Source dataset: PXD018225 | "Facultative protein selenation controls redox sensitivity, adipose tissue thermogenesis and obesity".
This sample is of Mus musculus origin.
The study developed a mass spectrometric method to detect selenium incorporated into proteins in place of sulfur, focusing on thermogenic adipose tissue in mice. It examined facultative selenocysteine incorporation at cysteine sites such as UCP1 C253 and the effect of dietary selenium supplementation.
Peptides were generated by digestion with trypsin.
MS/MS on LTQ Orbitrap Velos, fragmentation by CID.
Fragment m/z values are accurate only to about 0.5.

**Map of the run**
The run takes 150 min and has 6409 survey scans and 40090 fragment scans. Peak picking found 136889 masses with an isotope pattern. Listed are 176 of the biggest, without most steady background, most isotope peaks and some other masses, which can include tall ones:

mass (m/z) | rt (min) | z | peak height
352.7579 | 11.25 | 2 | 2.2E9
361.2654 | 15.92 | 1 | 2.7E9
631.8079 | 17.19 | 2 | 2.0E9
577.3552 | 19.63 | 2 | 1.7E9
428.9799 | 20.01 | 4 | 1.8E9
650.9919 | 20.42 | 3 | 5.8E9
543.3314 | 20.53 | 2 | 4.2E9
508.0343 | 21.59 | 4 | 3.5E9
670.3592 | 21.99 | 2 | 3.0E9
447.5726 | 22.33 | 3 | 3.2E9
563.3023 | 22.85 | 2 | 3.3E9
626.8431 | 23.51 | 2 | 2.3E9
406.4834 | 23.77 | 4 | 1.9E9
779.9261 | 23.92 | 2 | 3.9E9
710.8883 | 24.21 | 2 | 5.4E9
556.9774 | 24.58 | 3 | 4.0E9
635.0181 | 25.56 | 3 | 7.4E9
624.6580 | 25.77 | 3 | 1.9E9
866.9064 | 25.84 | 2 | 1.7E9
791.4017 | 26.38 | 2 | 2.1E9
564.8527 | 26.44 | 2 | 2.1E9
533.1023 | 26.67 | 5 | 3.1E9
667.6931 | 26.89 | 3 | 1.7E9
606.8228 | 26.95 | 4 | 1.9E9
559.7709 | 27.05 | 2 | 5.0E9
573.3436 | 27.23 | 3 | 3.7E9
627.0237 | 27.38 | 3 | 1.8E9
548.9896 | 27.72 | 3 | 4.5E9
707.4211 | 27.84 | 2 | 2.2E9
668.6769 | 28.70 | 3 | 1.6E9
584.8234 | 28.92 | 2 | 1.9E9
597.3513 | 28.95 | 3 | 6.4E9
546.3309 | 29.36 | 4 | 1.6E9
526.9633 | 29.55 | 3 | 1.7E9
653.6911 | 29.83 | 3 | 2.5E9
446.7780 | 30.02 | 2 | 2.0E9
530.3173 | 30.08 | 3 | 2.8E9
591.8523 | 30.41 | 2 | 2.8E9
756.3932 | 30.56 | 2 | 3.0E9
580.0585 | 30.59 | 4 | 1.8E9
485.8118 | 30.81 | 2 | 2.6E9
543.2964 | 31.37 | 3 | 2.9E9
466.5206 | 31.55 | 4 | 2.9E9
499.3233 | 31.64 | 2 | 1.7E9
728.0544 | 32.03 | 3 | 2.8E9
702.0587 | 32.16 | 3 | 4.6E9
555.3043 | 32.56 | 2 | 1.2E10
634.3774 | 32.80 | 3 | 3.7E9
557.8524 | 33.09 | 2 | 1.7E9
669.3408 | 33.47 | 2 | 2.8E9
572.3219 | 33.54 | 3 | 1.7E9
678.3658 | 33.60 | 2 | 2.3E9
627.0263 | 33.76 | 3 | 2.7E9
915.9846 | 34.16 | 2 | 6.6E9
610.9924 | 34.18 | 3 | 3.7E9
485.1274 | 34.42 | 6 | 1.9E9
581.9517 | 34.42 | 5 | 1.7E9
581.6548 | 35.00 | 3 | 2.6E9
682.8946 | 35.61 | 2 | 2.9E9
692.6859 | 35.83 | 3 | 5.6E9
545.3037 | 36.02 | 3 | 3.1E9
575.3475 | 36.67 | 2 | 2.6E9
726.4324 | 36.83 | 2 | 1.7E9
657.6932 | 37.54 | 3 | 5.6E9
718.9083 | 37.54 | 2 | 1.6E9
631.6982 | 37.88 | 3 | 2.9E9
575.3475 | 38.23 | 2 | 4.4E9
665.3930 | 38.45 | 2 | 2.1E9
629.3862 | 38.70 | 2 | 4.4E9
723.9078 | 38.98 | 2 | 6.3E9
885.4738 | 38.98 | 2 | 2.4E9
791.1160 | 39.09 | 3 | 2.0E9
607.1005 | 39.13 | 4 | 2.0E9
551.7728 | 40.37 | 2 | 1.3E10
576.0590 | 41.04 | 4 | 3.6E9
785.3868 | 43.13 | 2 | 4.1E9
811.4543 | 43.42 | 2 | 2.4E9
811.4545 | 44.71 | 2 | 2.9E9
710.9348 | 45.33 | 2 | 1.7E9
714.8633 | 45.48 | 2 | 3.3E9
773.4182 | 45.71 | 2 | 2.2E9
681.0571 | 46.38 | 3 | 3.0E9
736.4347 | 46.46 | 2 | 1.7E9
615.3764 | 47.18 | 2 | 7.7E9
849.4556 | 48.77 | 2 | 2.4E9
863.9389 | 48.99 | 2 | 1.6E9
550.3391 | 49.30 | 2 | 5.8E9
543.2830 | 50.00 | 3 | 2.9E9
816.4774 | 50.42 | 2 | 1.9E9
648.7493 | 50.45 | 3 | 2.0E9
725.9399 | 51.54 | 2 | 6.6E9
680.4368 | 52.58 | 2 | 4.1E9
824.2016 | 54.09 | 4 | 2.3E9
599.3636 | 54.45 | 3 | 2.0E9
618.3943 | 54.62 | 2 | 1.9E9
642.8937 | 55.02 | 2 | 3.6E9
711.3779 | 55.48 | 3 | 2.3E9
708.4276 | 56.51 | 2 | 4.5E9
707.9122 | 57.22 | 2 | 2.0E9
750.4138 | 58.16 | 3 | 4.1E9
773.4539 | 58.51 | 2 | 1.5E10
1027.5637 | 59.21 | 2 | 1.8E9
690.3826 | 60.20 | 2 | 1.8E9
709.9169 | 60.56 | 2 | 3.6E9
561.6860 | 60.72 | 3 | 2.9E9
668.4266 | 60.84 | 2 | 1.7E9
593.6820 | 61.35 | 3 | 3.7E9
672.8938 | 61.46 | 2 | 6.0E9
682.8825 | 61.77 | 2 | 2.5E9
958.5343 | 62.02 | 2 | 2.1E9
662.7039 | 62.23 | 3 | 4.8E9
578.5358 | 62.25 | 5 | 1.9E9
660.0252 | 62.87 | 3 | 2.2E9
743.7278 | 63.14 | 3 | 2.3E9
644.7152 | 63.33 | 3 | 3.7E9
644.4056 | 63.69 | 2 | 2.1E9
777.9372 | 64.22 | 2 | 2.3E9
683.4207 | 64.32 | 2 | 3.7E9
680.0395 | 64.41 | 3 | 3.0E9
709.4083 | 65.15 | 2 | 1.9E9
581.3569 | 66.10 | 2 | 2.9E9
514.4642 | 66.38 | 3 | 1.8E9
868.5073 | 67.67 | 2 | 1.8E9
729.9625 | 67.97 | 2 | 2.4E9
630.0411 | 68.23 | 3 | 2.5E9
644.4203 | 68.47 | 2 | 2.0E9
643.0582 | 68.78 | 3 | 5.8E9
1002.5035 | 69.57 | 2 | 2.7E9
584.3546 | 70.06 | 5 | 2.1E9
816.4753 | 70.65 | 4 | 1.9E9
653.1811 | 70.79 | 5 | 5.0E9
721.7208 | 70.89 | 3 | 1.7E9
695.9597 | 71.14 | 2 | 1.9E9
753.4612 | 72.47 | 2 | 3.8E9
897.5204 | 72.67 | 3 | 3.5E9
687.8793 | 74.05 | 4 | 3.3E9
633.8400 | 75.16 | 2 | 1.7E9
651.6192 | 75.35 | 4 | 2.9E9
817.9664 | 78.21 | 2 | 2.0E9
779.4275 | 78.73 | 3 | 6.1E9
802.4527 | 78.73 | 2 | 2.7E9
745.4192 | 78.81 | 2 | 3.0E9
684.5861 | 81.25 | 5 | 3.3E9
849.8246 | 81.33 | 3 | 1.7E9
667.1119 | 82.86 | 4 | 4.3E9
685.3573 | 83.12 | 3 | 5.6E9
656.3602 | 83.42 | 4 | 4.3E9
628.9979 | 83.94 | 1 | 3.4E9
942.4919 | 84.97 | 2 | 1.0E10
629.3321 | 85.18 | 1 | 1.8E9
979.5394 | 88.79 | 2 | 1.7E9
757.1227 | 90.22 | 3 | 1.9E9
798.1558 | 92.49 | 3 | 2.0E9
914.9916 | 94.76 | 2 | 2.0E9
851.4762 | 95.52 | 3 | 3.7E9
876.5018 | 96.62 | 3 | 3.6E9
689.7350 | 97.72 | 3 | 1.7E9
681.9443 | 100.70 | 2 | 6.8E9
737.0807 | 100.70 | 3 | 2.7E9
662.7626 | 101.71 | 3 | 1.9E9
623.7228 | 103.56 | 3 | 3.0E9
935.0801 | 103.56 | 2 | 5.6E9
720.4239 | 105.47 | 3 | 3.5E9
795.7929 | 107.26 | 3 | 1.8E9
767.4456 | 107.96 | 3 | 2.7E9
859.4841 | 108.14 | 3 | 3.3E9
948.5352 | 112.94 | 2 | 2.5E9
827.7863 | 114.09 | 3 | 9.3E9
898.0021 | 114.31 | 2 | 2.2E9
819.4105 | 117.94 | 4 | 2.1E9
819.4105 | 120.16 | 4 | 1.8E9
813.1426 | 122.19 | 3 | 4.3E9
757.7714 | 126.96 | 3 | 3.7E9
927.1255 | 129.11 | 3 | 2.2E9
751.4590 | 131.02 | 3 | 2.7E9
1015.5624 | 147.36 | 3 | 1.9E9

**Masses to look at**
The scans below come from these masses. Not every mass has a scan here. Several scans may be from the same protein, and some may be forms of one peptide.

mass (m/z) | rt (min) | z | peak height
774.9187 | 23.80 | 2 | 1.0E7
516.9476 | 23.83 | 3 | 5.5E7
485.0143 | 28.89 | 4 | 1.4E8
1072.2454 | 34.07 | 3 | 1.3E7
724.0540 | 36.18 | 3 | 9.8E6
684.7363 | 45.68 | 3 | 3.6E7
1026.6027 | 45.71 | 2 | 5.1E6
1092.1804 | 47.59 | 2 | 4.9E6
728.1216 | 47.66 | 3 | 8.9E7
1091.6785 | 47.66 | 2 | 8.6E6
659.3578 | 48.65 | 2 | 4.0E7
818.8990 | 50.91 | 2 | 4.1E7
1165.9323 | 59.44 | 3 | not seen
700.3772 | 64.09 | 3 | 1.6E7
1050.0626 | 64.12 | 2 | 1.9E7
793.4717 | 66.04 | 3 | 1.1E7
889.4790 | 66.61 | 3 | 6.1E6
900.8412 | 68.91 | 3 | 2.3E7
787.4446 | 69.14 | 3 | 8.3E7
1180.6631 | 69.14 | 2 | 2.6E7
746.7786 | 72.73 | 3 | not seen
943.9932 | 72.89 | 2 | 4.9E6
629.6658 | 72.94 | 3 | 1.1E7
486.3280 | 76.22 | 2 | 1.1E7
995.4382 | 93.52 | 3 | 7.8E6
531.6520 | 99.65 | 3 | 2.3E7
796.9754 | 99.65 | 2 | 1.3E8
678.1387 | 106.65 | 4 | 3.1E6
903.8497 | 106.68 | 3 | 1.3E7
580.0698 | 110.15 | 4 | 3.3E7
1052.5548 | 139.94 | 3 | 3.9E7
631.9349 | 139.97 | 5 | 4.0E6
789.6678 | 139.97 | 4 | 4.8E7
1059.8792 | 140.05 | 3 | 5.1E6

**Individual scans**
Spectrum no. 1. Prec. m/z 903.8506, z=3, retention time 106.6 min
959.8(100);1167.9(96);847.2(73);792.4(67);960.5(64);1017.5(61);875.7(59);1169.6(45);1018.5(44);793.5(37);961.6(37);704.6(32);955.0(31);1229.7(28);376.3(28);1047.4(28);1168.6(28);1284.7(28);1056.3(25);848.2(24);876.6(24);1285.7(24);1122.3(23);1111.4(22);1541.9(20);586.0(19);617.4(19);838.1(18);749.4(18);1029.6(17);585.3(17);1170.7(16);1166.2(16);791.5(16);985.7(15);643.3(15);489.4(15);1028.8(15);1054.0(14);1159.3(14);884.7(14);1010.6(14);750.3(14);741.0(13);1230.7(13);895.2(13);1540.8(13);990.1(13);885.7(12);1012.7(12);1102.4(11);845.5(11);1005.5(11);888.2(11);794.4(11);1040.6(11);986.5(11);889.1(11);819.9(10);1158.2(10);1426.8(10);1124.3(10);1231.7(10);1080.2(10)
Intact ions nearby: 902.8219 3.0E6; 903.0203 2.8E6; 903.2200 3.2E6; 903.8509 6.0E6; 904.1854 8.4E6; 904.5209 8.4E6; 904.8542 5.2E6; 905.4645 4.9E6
Proposed peptide: [+229.1629]-LAQSYPAGPPTLDPINDLQLK[+229.1629]
Estimated probability: 99%
Fragment ions:
m/z 959.8: y16++
m/z 1167.9: b20++
m/z 847.2: y13++
m/z 792.4: b5
m/z 960.5: b7
m/z 1017.5: b8
m/z 875.7: y14++
m/z 1169.6: y8
m/z 1018.5: b8 13C
m/z 793.5: b5 13C
m/z 961.6: b7 13C
m/z 704.6: b12-H2O++
m/z 376.3: y1
m/z 1284.7: y9
m/z 1285.7: y9 13C
m/z 1111.4: b19++
m/z 617.4: y3
m/z 838.1: y13-H2O++
m/z 585.3: y8++
m/z 1170.7: y8 13C
m/z 489.4: y2
m/z 741.0: y11-H2O++
m/z 1540.8: b13
m/z 845.5: y5
m/z 819.9: b14++

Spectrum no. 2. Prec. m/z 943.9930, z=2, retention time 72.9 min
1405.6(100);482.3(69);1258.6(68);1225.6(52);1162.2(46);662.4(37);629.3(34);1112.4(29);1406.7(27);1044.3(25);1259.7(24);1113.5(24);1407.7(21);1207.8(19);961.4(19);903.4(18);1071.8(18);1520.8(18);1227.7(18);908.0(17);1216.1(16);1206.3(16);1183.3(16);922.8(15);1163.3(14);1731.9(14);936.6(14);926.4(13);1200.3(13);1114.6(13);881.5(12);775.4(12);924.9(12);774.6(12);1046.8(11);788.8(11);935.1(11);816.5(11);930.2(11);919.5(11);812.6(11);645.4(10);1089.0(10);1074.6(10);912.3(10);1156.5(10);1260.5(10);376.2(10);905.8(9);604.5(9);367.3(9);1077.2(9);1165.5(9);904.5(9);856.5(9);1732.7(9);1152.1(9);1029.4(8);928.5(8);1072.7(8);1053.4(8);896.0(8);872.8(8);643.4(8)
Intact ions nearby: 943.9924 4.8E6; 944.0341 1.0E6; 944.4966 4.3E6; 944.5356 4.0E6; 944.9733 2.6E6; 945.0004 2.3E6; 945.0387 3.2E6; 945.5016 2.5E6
Proposed peptide: [+229.1629]-HDFPAEWIPATFAR
Estimated probability: 99%
Fragment ions:
m/z 1405.6: y12
m/z 482.3: b2
m/z 1258.6: y11
m/z 1225.6: b8
m/z 662.4: y6
m/z 629.3: b3
m/z 1112.4: b7
m/z 1406.7: y12 13C
m/z 1259.7: y11 13C
m/z 1113.5: b7 13C
m/z 961.4: y8
m/z 1520.8: y13
m/z 926.4: b6
m/z 775.4: y7
m/z 935.1: precursor-H2O++
m/z 645.4: y6-NH3
m/z 376.2: y3-NH3
m/z 367.3: b1

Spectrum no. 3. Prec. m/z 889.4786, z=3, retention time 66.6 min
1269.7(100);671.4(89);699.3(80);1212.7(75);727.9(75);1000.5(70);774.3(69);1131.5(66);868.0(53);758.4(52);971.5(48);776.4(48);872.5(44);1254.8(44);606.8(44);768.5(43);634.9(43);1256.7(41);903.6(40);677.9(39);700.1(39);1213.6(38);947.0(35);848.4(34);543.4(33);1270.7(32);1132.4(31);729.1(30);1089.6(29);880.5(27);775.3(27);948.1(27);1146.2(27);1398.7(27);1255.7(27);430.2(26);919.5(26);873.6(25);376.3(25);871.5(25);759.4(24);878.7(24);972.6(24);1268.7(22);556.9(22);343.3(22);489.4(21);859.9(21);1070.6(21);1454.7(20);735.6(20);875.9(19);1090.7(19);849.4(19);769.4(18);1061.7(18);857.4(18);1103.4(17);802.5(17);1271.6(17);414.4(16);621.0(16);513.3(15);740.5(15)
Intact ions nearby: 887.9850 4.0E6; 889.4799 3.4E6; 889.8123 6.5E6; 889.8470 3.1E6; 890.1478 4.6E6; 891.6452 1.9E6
Proposed peptide: [+229.1629]-GSTSPDLLMHQ[+0.9840]GPPDTAEIIK[+229.1629]
Estimated probability: 95%
Fragment ions:
m/z 1269.7: y10
m/z 699.3: b11++
m/z 1212.7: y9
m/z 727.9: b12++
m/z 1000.5: b8
m/z 774.3: b6
m/z 1131.5: b9
m/z 776.4: b13++
m/z 606.8: y9++
m/z 768.5: y12++
m/z 634.9: b10++
m/z 903.6: y6
m/z 1213.6: y9 13C
m/z 947.0: y15++
m/z 1270.7: y10 13C
m/z 1132.4: b9 13C
m/z 1089.6: b19++
m/z 775.3: b6 13C
m/z 1146.2: b20++
m/z 1398.7: y11
m/z 376.3: y1
m/z 1268.7: b10
m/z 489.4: y2
m/z 1454.7: b12
m/z 802.5: y5

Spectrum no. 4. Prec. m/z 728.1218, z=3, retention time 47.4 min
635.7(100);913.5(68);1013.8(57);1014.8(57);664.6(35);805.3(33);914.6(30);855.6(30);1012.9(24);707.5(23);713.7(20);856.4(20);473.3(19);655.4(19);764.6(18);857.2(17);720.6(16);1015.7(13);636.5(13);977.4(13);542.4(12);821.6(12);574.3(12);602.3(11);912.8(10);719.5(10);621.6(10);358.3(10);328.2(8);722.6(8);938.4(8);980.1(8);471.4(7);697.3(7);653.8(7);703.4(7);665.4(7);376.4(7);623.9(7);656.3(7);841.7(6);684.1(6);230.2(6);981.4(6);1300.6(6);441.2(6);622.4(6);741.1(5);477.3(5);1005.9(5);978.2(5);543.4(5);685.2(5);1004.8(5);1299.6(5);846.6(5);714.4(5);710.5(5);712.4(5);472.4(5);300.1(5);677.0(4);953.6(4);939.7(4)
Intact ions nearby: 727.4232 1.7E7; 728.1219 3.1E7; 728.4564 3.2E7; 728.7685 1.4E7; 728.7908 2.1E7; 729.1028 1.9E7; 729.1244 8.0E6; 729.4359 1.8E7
Proposed peptide: [+229.1629]-QLALAEGK[+229.1629]PIETPK[+229.1629]
Estimated probability: 99%
Fragment ions:
m/z 635.7: b8++ or y7++
m/z 913.5: y6
m/z 664.6: y8++
m/z 805.3: b11++
m/z 914.6: y6 13C
m/z 855.6: b6 or b12++
m/z 473.3: y2
m/z 655.4: b4
m/z 764.6: y10++
m/z 542.4: b3
m/z 574.3: y3
m/z 912.8: y13++
m/z 358.3: b1 or y1-H2O
m/z 328.2: b4++
m/z 471.4: b2
m/z 703.4: y4
m/z 376.4: y1
m/z 656.3: b4 13C
m/z 684.1: b9++
m/z 543.4: b3 13C
m/z 846.6: b12-H2O++

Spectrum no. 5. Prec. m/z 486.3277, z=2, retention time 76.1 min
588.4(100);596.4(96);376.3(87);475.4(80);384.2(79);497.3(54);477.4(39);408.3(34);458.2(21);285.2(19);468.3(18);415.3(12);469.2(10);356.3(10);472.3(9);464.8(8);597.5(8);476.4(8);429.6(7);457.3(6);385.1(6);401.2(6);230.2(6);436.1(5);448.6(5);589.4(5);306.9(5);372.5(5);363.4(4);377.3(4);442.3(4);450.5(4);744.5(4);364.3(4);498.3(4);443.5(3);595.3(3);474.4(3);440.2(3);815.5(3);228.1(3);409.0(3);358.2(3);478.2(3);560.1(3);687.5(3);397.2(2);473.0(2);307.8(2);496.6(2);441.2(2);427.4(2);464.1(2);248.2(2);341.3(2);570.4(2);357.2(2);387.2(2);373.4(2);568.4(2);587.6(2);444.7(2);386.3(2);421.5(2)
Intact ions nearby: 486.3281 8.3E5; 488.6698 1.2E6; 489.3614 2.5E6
Proposed peptide: no confident match

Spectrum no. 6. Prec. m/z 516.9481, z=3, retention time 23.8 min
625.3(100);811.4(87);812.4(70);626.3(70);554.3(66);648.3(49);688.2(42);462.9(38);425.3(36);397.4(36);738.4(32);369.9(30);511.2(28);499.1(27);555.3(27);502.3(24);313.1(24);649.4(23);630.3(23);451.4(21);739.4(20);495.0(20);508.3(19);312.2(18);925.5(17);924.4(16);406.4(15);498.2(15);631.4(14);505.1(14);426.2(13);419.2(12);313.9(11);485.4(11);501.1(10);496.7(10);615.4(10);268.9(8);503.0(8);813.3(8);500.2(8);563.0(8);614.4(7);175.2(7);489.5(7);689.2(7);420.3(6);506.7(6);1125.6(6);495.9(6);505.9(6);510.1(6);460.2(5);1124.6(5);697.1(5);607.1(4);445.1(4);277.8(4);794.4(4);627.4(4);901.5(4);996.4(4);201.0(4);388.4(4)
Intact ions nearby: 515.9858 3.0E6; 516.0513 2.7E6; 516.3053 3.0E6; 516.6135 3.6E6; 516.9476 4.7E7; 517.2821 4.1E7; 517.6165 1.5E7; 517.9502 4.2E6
Proposed peptide: [+229.1629]-TESTYLAEIHR
Estimated probability: 99%
Fragment ions:
m/z 625.3: y5
m/z 811.4: b5
m/z 554.3: y4
m/z 648.3: b4
m/z 688.2: b10++
m/z 462.9: b6++
m/z 425.3: y3
m/z 397.4: b5-H2O++
m/z 738.4: y6
m/z 369.9: y6++
m/z 511.2: precursor-H2O+++
m/z 555.3: y4 13C
m/z 313.1: y5++
m/z 649.4: b4 13C
m/z 630.3: b4-H2O
m/z 451.4: y7++
m/z 312.2: y2
m/z 924.4: b6
m/z 406.4: b5++
m/z 498.2: b7++
m/z 426.2: y3 13C
m/z 563.0: b8++
m/z 175.2: y1
m/z 489.5: b7-H2O++
m/z 460.2: b2
m/z 1124.6: b8
m/z 277.8: y4++
m/z 901.5: y7

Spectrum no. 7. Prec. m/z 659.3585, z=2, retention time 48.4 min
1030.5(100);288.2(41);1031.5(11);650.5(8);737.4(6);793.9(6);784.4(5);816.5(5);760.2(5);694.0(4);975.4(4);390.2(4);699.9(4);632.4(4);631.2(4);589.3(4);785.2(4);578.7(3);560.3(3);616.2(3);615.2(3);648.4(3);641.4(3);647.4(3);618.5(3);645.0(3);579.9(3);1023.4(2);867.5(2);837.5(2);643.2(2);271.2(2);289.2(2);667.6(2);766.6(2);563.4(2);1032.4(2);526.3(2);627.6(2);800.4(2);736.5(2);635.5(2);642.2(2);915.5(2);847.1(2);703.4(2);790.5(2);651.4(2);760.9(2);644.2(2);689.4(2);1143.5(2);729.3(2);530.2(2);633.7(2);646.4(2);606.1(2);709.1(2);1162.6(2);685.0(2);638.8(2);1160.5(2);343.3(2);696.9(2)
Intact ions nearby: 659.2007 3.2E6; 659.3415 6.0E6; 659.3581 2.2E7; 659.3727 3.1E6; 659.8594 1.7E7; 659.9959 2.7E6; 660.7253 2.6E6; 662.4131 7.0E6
Proposed peptide: [+229.1629]-LSAC[+125.0477]SVDIR
Estimated probability: 98%
Fragment ions:
m/z 1030.5: b7
m/z 288.2: y2
m/z 1031.5: b7 13C
m/z 650.5: precursor-H2O++
m/z 816.5: b5
m/z 975.4: y8
m/z 589.3: y5
m/z 271.2: y2-NH3
m/z 800.4: y6-NH3
m/z 915.5: b6
m/z 1143.5: b8

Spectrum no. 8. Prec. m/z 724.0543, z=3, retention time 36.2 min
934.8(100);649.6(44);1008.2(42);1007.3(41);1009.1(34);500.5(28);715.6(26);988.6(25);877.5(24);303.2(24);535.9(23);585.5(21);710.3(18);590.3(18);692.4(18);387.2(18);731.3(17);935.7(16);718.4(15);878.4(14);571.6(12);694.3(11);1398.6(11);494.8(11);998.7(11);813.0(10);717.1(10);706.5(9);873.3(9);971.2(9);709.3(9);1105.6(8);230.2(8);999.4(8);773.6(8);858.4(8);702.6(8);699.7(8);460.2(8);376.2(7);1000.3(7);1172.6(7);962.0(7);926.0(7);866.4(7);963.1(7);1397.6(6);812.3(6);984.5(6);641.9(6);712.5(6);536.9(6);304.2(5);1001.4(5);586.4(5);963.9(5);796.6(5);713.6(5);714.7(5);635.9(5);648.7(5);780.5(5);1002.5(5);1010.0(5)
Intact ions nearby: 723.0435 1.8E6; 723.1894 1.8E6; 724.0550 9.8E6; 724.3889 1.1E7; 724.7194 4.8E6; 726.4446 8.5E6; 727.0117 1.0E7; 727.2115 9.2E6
Proposed peptide: [+229.1629]-WK[+229.1629]PEAVQYYEDGAR
Estimated probability: 99%
Fragment ions:
m/z 934.8: b11++
m/z 649.6: b7++
m/z 500.5: b4++
m/z 303.2: y3
m/z 535.9: b5++
m/z 585.5: b6++
m/z 710.3: y6
m/z 692.4: y6-H2O
m/z 387.2: b2++
m/z 731.3: b8++
m/z 718.4: precursor-H2O+++
m/z 998.7: b13++
m/z 873.3: y7
m/z 773.6: b2
m/z 699.7: y12++
m/z 1397.6: y12
m/z 984.5: y8-NH3
m/z 641.9: y11-H2O++

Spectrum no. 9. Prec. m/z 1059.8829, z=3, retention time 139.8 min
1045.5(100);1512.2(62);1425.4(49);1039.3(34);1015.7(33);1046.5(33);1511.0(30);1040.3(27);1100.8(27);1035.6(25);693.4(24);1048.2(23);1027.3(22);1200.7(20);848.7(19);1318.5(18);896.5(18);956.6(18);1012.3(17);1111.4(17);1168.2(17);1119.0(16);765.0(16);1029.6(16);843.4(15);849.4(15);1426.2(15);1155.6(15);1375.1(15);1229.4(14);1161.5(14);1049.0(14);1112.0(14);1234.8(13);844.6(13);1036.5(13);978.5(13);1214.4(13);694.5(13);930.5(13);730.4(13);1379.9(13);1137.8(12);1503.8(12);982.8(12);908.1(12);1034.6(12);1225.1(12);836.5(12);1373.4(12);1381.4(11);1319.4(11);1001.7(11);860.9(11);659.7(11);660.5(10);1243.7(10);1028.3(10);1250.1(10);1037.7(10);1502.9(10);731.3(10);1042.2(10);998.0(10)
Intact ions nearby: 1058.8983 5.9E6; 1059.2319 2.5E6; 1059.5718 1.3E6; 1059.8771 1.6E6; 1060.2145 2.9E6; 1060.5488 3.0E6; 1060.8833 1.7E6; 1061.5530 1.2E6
Proposed peptide: [+229.1629]-VTNGELLAQYMAEAASELGPSTPYGK[+229.1629] + a sodium ion in place of a proton (+21.982 Da) (site open)
Estimated probability: 40%
Fragment ions:
m/z 1425.4: y25++
m/z 1015.7: b17++
m/z 1100.8: b19++
m/z 1035.6: y8
m/z 693.4: y4
m/z 896.5: b15++
m/z 956.6: b7
m/z 1012.3: y17++
m/z 1168.2: y20++
m/z 765.0: y13++
m/z 843.4: b6
m/z 1155.6: b9
m/z 1036.5: y8 13C
m/z 978.5: y7
m/z 694.5: y4 13C
m/z 930.5: y16++
m/z 730.4: b5
m/z 1373.4: b24++
m/z 860.9: b14++

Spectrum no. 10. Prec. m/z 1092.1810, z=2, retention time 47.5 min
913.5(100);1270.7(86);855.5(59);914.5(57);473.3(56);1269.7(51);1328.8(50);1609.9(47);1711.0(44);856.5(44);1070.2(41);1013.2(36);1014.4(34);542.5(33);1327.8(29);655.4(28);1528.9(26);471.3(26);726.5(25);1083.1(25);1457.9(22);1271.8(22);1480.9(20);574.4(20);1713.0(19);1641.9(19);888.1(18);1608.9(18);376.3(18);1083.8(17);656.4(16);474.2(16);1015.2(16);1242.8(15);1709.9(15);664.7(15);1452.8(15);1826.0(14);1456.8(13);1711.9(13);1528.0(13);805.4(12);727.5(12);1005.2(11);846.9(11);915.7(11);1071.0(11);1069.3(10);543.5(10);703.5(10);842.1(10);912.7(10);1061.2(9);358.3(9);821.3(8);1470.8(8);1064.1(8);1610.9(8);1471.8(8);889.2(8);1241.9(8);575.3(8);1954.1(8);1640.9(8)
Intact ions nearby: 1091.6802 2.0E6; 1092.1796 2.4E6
Proposed peptide: [+229.1629]-QLALAEGK[+229.1629]PIETPK[+229.1629] isolated at M+1
Estimated probability: 99%
Fragment ions:
m/z 913.5: y6
m/z 1270.7: y7
m/z 855.5: b6
m/z 914.5: y6 13C
m/z 473.3: y2
m/z 1269.7: b8
m/z 1327.8: y8
m/z 655.4: b4
m/z 471.3: b2
m/z 726.5: b5
m/z 1271.8: y7 13C
m/z 574.4: y3
m/z 1608.9: b11
m/z 376.3: y1
m/z 656.4: b4 13C
m/z 474.2: y2 13C
m/z 1709.9: b12
m/z 664.7: y8++
m/z 1456.8: y9
m/z 1528.0: y10
m/z 727.5: b5 13C
m/z 703.5: y4
m/z 358.3: b1 or y1-H2O
m/z 1241.9: a8
m/z 575.3: y3 13C
m/z 1640.9: y11

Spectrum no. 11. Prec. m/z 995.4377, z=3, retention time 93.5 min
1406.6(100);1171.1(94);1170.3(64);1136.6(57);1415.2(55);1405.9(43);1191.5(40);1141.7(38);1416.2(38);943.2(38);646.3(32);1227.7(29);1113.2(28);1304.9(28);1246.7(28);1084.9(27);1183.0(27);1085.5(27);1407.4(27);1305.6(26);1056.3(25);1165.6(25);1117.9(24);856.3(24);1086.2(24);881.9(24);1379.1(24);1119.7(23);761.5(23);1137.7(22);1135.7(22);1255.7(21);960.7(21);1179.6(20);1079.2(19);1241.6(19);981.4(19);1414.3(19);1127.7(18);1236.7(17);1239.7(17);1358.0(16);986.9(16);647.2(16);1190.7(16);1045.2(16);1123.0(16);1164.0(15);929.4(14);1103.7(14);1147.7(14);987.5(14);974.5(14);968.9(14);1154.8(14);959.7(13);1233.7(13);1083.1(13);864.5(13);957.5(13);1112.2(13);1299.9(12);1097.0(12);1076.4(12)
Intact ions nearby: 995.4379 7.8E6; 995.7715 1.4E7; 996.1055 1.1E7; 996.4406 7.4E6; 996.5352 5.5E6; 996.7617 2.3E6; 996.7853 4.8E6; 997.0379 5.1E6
Proposed peptide: [+229.1629]-FVEGVC[+125.0477]PFC[+125.0477]GYEEARGDQC[+125.0477]DR
Estimated probability: 99%
Fragment ions:
m/z 1170.3: b17++
m/z 1405.9: b20++
m/z 646.3: y4
m/z 1304.9: y20++
m/z 761.5: b5
m/z 647.2: y4 13C
m/z 1190.7: y18++
m/z 974.5: y7
m/z 1233.7: b8

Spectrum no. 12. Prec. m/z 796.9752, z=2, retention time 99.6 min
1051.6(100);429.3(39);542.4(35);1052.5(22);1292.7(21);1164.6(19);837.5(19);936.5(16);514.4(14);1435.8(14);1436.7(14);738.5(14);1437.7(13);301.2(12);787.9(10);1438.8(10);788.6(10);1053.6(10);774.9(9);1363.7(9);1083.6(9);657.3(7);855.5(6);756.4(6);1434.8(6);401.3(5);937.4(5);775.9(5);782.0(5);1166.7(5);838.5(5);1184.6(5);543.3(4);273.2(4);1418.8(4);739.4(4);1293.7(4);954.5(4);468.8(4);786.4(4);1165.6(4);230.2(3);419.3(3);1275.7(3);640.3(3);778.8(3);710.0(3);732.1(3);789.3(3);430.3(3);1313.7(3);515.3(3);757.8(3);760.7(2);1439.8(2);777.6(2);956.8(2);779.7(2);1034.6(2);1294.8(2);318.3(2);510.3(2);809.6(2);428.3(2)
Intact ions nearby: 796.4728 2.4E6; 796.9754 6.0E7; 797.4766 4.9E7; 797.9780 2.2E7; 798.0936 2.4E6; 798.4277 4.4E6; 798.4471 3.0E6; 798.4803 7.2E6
Proposed peptide: [+229.1629]-AQLPVVVFTFSR
Estimated probability: 99%
Fragment ions:
m/z 1051.6: y9
m/z 429.3: b2
m/z 542.4: b3
m/z 1052.5: y9 13C
m/z 1292.7: y11
m/z 1164.6: y10
m/z 837.5: b6
m/z 936.5: b7 or y8-H2O
m/z 514.4: a3
m/z 738.5: b5
m/z 301.2: b1
m/z 787.9: precursor-H2O++
m/z 1083.6: b8
m/z 657.3: y5
m/z 855.5: y7
m/z 756.4: y6
m/z 401.3: a2
m/z 1166.7: b9-H2O
m/z 1184.6: b9
m/z 543.3: b3 13C
m/z 273.2: a1
m/z 1418.8: b11
m/z 1293.7: y11 13C
m/z 954.5: y8
m/z 1165.6: y10 13C
m/z 1275.7: y11-NH3
m/z 640.3: y5-NH3
m/z 430.3: b2 13C
m/z 1313.7: b10-H2O
m/z 1034.6: y9-NH3
m/z 510.3: y4
m/z 809.6: a6

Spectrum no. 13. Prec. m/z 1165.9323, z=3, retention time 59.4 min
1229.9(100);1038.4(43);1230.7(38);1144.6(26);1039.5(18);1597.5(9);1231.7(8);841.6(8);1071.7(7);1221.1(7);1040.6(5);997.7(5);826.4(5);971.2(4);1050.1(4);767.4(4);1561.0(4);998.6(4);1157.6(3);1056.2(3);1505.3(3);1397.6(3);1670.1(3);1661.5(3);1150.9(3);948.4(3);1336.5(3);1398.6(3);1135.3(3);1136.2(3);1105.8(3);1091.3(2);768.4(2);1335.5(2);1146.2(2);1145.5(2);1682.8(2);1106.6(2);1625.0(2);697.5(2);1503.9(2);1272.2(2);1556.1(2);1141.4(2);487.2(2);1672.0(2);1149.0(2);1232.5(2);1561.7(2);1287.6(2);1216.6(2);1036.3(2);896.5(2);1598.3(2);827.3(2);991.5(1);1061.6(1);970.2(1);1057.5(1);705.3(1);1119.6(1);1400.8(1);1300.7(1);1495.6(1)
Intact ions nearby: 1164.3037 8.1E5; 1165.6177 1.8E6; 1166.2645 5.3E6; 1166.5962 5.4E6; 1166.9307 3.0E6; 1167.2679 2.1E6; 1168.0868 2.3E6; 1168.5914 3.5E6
Compared with scan 8, the neutral mass is about 1325.63 Da heavier. The peaks in common include that scan's y12. Moved by the same mass, divided by the ion's charge: that scan's b2++ to 1050.1 (b15++ here), b11++ to 1597.5 (b24++ here), b13++ to 1661.5 (b26++ here).
Proposed peptide: [+229.1629]-EGAPIEPDPPVSHWK[+229.1629]PEAVQYYEDGAR
Estimated probability: 99%
Fragment ions:
m/z 1229.9: y19++
m/z 1038.4: b8
m/z 1597.5: b24++
m/z 826.4: b6
m/z 971.2: y14++
m/z 1050.1: b15++
m/z 1505.3: y24++
m/z 1397.6: y12
m/z 1661.5: b26++
m/z 1398.6: y12 13C
m/z 1135.3: b9
m/z 1335.5: y21++
m/z 827.3: b6 13C

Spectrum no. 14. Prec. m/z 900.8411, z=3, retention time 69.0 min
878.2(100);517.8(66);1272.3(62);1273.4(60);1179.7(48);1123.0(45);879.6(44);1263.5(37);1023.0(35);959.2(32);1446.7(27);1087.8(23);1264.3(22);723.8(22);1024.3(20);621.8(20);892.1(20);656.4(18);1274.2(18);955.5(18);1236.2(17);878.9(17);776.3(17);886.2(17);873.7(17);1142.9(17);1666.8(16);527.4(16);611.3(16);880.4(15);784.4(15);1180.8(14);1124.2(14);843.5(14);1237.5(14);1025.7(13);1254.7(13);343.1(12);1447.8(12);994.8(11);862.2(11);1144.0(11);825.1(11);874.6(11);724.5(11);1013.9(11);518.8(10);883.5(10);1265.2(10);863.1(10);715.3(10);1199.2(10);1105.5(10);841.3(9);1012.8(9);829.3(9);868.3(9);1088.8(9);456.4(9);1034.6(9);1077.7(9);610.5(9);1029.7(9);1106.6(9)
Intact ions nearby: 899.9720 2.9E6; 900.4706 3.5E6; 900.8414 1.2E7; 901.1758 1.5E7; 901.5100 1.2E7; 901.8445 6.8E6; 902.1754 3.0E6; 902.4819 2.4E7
Proposed peptide: [+229.1629]-IIAEGANGPTTPEADK[+229.1629]IFLER
Estimated probability: 99%
Fragment ions:
m/z 517.8: y6++
m/z 1179.7: y20++
m/z 1123.0: y19++
m/z 1263.5: b20++
m/z 1023.0: y17++
m/z 959.2: y15++
m/z 1446.7: y10
m/z 1087.8: y18++
m/z 723.8: y10++
m/z 656.4: b4
m/z 955.5: b8
m/z 776.3: b14++
m/z 873.7: y13++
m/z 1142.9: b18++
m/z 1666.8: b15
m/z 527.4: b3
m/z 784.4: b6
m/z 1254.7: b11
m/z 343.1: b1
m/z 1447.8: y10 13C
m/z 994.8: y16++
m/z 825.1: y12++ or b15-H2O++
m/z 1199.2: b19++
m/z 1012.8: b16++
m/z 456.4: b2
m/z 1034.6: y6

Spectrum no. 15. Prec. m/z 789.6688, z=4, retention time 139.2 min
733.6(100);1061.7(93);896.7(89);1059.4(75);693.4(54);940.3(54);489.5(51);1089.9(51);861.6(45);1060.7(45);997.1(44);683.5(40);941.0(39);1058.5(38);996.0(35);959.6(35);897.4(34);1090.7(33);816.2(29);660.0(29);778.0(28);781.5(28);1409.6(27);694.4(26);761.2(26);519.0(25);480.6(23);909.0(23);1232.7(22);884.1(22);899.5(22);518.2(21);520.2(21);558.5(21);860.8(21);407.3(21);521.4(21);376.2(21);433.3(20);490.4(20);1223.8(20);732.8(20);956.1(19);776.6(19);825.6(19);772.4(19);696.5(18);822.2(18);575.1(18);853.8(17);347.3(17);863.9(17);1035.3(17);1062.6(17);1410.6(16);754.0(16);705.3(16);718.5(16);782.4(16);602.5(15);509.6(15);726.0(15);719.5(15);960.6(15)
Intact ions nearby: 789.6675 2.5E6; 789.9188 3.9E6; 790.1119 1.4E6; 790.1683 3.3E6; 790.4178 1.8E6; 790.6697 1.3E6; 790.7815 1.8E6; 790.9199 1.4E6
Proposed peptide: [+229.1629]-VTNGELLAQYMAEAASELGPSTPYGK[+229.1629]
Estimated probability: 90%
Fragment ions:
m/z 896.7: b15++
m/z 693.4: y4
m/z 940.3: b16++
m/z 1089.9: b19++
m/z 694.4: y4 13C
m/z 376.2: y1
m/z 433.3: y2
m/z 825.6: b13++
m/z 575.1: y9++
m/z 853.8: y15++
m/z 347.3: y4++
m/z 754.0: y13++
m/z 718.5: y12++

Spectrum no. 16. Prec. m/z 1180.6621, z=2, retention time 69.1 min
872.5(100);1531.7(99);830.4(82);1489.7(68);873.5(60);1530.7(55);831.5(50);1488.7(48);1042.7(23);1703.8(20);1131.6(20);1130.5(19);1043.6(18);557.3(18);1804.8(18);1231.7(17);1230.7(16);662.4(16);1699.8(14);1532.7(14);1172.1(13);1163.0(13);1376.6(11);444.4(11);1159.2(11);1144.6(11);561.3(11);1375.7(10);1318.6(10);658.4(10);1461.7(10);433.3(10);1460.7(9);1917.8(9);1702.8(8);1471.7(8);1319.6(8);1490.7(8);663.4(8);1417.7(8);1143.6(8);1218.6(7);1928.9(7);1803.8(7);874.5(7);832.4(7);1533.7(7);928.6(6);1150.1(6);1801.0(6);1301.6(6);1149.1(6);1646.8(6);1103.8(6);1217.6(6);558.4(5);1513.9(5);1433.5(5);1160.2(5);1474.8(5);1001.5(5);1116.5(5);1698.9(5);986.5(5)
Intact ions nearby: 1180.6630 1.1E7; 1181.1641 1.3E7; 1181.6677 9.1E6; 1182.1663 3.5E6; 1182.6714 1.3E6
Proposed peptide: [+229.1629]-TLLTGDGGGESTGLPLTQGK[+229.1629]
Estimated probability: 99%
Fragment ions:
m/z 872.5: y6
m/z 830.4: b6
m/z 873.5: y6 13C
m/z 1530.7: y14
m/z 831.5: b6 13C
m/z 1488.7: b14
m/z 1042.7: y8
m/z 1130.5: b10
m/z 1043.6: y8 13C
m/z 557.3: b3
m/z 1230.7: y10
m/z 662.4: y4
m/z 444.4: b2
m/z 561.3: y3
m/z 1375.7: b13
m/z 1318.6: b12
m/z 658.4: b4
m/z 433.3: y2
m/z 1460.7: a14
m/z 1702.8: y16
m/z 1319.6: b12 13C
m/z 663.4: y4 13C
m/z 1143.6: y9
m/z 1803.8: y17
m/z 1301.6: b12-NH3
m/z 1217.6: b11
m/z 558.4: b3 13C
m/z 1513.9: y14-NH3
m/z 1001.5: b9
m/z 1698.9: b16

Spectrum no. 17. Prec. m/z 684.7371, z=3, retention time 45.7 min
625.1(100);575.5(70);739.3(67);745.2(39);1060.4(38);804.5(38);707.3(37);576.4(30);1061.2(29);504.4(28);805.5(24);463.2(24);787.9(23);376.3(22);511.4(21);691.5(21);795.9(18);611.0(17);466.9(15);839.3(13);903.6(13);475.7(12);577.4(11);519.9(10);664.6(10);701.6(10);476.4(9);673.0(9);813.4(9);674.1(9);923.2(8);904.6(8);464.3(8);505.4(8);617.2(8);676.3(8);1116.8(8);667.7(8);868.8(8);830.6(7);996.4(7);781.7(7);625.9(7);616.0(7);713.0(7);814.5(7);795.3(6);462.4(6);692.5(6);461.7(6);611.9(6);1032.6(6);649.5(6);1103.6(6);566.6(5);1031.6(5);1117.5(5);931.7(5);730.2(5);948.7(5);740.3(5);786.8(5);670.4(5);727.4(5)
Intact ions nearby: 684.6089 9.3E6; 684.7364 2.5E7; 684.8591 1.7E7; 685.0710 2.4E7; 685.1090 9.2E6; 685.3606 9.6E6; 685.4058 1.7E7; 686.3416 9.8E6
Proposed peptide: [+229.1629]-SPLQASHAQVLDLSK[+229.1629]
Estimated probability: 99%
Fragment ions:
m/z 625.1: b10++
m/z 575.5: b9++
m/z 739.3: b12++
m/z 804.5: y5
m/z 576.4: y3
m/z 805.5: y5 13C
m/z 463.2: y2
m/z 376.3: y1
m/z 511.4: b8++
m/z 691.5: y4
m/z 795.9: b13++
m/z 466.9: b7-H2O++ or y11+++
m/z 839.3: b14++
m/z 903.6: y6
m/z 475.7: b7++
m/z 577.4: y3 13C
m/z 813.4: b6
m/z 904.6: y6 13C
m/z 464.3: y2 13C
m/z 692.5: y4 13C
m/z 1031.6: y7

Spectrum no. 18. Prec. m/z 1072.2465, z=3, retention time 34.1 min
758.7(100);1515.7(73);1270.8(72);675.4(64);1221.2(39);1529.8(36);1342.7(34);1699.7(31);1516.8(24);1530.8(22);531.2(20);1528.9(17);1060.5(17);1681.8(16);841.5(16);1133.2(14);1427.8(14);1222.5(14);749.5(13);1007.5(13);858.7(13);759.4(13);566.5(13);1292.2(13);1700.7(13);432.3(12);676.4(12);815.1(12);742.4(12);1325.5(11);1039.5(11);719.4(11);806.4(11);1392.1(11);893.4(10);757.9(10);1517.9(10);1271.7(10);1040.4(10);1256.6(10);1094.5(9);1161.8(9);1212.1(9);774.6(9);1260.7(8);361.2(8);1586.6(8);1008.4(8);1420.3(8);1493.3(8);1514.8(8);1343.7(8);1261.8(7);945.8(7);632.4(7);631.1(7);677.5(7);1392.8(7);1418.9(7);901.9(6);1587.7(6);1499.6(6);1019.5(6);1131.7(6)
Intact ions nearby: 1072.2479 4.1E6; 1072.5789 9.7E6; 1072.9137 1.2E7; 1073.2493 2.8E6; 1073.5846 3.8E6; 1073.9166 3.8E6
Proposed peptide: [+229.1629]-MAVTSSSGGSSGSSSSIPSAEK[+229.1629]VPTTK[+229.1629]
Estimated probability: 99%
Fragment ions:
m/z 758.7: y10++
m/z 1515.7: y10
m/z 1270.8: b23++
m/z 675.4: y4
m/z 1221.2: b22++
m/z 1342.7: y24++
m/z 1699.7: b17
m/z 1516.8: y10 13C
m/z 531.2: b3
m/z 1681.8: b17-H2O
m/z 841.5: b17-H2O++
m/z 1133.2: y19++
m/z 1427.8: y26++
m/z 1007.5: b9
m/z 858.7: y12++
m/z 566.5: y6++
m/z 1292.2: y23++
m/z 1700.7: b17 13C
m/z 432.3: b2
m/z 676.4: y4 13C
m/z 815.1: y11++
m/z 1325.5: b13
m/z 719.4: b5
m/z 806.4: b6
m/z 1392.1: y25++
m/z 893.4: b7
m/z 1094.5: b10
m/z 1161.8: y20++
m/z 1212.1: b22-H2O++
m/z 774.6: y5
m/z 1260.7: y7
m/z 361.2: b1
m/z 1586.6: b16
m/z 1008.4: b9 13C
m/z 1420.3: b26++
m/z 1261.8: y7 13C
m/z 945.8: y14++
m/z 632.4: b4
m/z 1418.9: y9
m/z 901.9: y13++
m/z 1587.7: b16 13C
m/z 1499.6: b15
m/z 1131.7: y6

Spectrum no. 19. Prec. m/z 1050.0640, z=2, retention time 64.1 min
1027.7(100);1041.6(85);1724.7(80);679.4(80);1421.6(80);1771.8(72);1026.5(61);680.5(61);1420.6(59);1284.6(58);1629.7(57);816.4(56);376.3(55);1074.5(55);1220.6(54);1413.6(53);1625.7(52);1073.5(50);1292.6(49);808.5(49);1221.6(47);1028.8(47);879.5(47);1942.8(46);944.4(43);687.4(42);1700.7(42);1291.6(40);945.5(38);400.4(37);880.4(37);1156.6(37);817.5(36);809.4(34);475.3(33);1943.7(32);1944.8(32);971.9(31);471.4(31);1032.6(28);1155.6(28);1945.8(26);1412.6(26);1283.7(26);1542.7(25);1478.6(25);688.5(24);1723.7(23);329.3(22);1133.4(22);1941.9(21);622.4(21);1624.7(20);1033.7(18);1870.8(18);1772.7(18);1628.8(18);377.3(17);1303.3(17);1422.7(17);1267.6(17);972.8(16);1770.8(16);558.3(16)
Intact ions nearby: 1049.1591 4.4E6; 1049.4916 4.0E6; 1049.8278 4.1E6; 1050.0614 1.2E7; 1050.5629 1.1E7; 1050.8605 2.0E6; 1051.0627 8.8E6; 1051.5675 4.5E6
Proposed peptide: [+229.1629]-VAASEEQEFAEGFVK[+229.1629]
Estimated probability: 99%
Fragment ions:
m/z 679.4: y4
m/z 1026.5: y7
m/z 1420.6: b11
m/z 816.4: b6
m/z 376.3: y1
m/z 1220.6: b9
m/z 1073.5: b8
m/z 808.5: y5
m/z 1221.6: b9 13C
m/z 879.5: y6
m/z 944.4: b7
m/z 687.4: b5
m/z 1291.6: b10
m/z 400.4: b2
m/z 817.5: b6 13C
m/z 475.3: y2
m/z 471.4: b3
m/z 1155.6: y8
m/z 1412.6: y10
m/z 1283.7: y9
m/z 688.5: b5 13C
m/z 1723.7: b14
m/z 329.3: b1
m/z 622.4: y3
m/z 1624.7: b13
m/z 1628.8: y12
m/z 377.3: y1 13C
m/z 1770.8: y14
m/z 558.3: b4

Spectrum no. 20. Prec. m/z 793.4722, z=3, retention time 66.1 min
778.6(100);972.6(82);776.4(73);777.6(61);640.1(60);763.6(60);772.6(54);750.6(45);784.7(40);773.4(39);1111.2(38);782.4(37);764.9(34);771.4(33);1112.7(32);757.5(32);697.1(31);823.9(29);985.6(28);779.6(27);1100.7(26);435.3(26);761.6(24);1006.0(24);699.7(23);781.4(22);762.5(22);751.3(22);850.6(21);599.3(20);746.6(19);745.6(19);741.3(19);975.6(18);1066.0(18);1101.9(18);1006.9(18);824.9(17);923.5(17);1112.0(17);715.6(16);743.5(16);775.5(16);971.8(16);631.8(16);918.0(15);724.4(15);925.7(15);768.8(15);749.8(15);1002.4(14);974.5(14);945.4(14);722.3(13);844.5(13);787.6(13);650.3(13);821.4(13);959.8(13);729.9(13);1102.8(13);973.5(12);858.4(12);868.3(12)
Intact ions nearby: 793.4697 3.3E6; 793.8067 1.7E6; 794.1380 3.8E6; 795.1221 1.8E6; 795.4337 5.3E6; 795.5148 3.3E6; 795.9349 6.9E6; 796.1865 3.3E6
Proposed peptide: no peptide assigned

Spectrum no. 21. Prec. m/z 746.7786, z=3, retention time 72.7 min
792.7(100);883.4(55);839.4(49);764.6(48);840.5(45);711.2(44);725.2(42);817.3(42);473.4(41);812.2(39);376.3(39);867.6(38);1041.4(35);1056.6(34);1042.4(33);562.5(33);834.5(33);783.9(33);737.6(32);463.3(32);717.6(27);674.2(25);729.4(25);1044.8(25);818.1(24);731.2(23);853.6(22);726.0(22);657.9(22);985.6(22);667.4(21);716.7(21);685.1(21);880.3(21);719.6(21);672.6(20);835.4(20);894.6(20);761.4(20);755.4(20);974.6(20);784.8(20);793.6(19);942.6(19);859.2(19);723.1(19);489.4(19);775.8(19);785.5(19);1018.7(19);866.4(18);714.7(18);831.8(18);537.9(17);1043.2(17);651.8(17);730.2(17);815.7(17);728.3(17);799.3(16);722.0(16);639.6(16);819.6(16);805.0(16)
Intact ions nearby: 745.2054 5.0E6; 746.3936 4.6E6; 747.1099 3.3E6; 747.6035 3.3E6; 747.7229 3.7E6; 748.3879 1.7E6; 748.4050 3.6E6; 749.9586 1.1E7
Proposed peptide: [+229.1629]-TVEDVYVEMLK[+229.1629]PK[+229.1629]
Estimated probability: 90%
Fragment ions:
m/z 883.4: b11++
m/z 473.4: y2
m/z 376.3: y1
m/z 674.2: b4
m/z 755.4: b5-H2O

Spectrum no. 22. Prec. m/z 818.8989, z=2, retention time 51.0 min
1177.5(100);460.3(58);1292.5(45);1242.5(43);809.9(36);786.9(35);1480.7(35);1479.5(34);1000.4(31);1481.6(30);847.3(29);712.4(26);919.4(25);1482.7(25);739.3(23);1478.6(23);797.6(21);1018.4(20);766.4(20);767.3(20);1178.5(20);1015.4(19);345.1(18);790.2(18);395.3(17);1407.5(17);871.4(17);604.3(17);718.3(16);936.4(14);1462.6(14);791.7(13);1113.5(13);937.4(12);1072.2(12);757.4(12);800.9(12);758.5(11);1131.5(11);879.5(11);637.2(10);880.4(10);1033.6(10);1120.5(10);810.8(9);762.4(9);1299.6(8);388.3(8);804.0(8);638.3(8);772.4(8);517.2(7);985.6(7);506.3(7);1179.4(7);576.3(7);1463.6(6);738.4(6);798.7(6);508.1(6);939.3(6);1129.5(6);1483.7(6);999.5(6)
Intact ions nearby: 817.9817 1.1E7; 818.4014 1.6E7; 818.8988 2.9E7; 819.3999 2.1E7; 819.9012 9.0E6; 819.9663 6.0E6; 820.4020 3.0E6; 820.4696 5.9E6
Proposed peptide: [+229.1629]-DDGSWEVIE[-18.0106]GYR
Estimated probability: 85%
Fragment ions:
m/z 1177.5: y10
m/z 460.3: b2
m/z 1292.5: y11
m/z 1242.5: b9
m/z 809.9: precursor-H2O++
m/z 1000.4: b7-H2O
m/z 847.3: y7
m/z 919.4: b6
m/z 1018.4: b7
m/z 1178.5: y10 13C
m/z 1015.4: y8-H2O
m/z 345.1: b1
m/z 790.2: b5
m/z 395.3: y3
m/z 604.3: b4
m/z 718.3: y6
m/z 1462.6: b11
m/z 1113.5: b8-H2O
m/z 1131.5: b8
m/z 1033.6: y8
m/z 1120.5: y9
m/z 1299.6: b10
m/z 772.4: b5-H2O
m/z 517.2: b3
m/z 506.3: y4
m/z 576.3: a4
m/z 1463.6: b11 13C

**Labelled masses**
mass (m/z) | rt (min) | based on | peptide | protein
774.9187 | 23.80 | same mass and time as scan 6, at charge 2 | [+229.1629]-TESTYLAEIHR | Gramd1b
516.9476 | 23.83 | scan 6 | [+229.1629]-TESTYLAEIHR | Gramd1b
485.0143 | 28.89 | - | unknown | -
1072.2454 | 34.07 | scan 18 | [+229.1629]-MAVTSSSGGSSGSSSSIPSAEK[+229.1629]VPTTK[+229.1629] | Mprip
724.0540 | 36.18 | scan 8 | [+229.1629]-WK[+229.1629]PEAVQYYEDGAR | Pgam5
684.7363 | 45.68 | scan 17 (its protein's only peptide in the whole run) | [+229.1629]-SPLQASHAQVLDLSK[+229.1629] | Lrrc25 (rests on one peptide)
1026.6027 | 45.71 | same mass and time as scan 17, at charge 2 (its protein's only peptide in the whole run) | [+229.1629]-SPLQASHAQVLDLSK[+229.1629] | Lrrc25 (rests on one peptide)
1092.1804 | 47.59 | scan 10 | [+229.1629]-QLALAEGK[+229.1629]PIETPK[+229.1629] isolated at M+1 | Mars1
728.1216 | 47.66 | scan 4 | [+229.1629]-QLALAEGK[+229.1629]PIETPK[+229.1629] | Mars1
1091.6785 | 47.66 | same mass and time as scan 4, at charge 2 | [+229.1629]-QLALAEGK[+229.1629]PIETPK[+229.1629] | Mars1
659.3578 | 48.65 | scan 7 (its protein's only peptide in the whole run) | [+229.1629]-LSAC[+125.0477]SVDIR | Mterf2 (rests on one peptide)
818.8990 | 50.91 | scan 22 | [+229.1629]-DDGSWEVIE[-18.0106]GYR | Glud1
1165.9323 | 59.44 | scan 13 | [+229.1629]-EGAPIEPDPPVSHWK[+229.1629]PEAVQYYEDGAR | Pgam5
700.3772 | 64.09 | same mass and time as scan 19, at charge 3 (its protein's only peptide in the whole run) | [+229.1629]-VAASEEQEFAEGFVK[+229.1629] | Jund (rests on one peptide)
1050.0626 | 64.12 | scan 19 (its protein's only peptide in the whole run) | [+229.1629]-VAASEEQEFAEGFVK[+229.1629] | Jund (rests on one peptide)
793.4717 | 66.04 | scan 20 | unknown | -
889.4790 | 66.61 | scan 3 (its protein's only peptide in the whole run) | [+229.1629]-GSTSPDLLMHQ[+0.9840]GPPDTAEIIK[+229.1629] | Kgd4 (rests on one peptide)
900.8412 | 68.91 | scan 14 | [+229.1629]-IIAEGANGPTTPEADK[+229.1629]IFLER | Glud1
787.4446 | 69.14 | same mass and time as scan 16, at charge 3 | [+229.1629]-TLLTGDGGGESTGLPLTQGK[+229.1629] | Mprip
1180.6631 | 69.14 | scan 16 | [+229.1629]-TLLTGDGGGESTGLPLTQGK[+229.1629] | Mprip
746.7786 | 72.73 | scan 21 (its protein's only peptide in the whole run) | [+229.1629]-TVEDVYVEMLK[+229.1629]PK[+229.1629] | Dlg5 (rests on one peptide)
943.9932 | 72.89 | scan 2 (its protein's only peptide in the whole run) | [+229.1629]-HDFPAEWIPATFAR | Mfsd5 (rests on one peptide)
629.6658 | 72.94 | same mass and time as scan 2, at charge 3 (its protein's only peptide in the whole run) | [+229.1629]-HDFPAEWIPATFAR | Mfsd5 (rests on one peptide)
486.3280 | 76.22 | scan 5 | unknown | -
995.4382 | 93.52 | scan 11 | [+229.1629]-FVEGVC[+125.0477]PFC[+125.0477]GYEEARGDQC[+125.0477]DR | Mars1
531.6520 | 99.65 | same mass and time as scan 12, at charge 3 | [+229.1629]-AQLPVVVFTFSR | Skic2
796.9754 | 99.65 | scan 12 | [+229.1629]-AQLPVVVFTFSR | Skic2
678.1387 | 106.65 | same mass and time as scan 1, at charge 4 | [+229.1629]-LAQSYPAGPPTLDPINDLQLK[+229.1629] | Skic2
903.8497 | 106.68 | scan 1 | [+229.1629]-LAQSYPAGPPTLDPINDLQLK[+229.1629] | Skic2
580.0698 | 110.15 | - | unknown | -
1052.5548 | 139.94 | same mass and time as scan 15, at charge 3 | [+229.1629]-VTNGELLAQYMAEAASELGPSTPYGK[+229.1629] | Sh3glb2
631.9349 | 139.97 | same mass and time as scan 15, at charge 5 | [+229.1629]-VTNGELLAQYMAEAASELGPSTPYGK[+229.1629] | Sh3glb2
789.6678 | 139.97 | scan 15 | [+229.1629]-VTNGELLAQYMAEAASELGPSTPYGK[+229.1629] | Sh3glb2
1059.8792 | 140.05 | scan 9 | [+229.1629]-VTNGELLAQYMAEAASELGPSTPYGK[+229.1629], carrying a sodium ion in place of a proton (+21.982 Da) at an undetermined site (only a guess) | Sh3glb2, if the peptide is right

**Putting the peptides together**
- Scans 1 and 12: 2 peptides of Superkiller complex protein 2 (Skic2, Q6NZR5). These scans cover residues 562-573 and 969-989 of its 1244 residues.
- Scans 4, 10 and 11: 2 peptides of Methionine--tRNA ligase, cytoplasmic (Mars1, Q68FL6). These scans cover residues 402-422 and 884-897 of its 902 residues.
- Scans 8 and 13: 2 peptides of Serine/threonine-protein phosphatase PGAM5, mitochondrial (Pgam5, Q8BX10). These scans cover residues 176-202 of its 288 residues.
- Scans 14 and 22: 2 peptides of Glutamate dehydrogenase 1, mitochondrial (Glud1, P26443). These scans cover residues 125-136 and 400-420 of its 558 residues.
- Scans 16 and 18: 2 peptides of Myosin phosphatase Rho-interacting protein (Mprip, P97434). These scans cover residues 175-201 and 877-896 of its 1024 residues.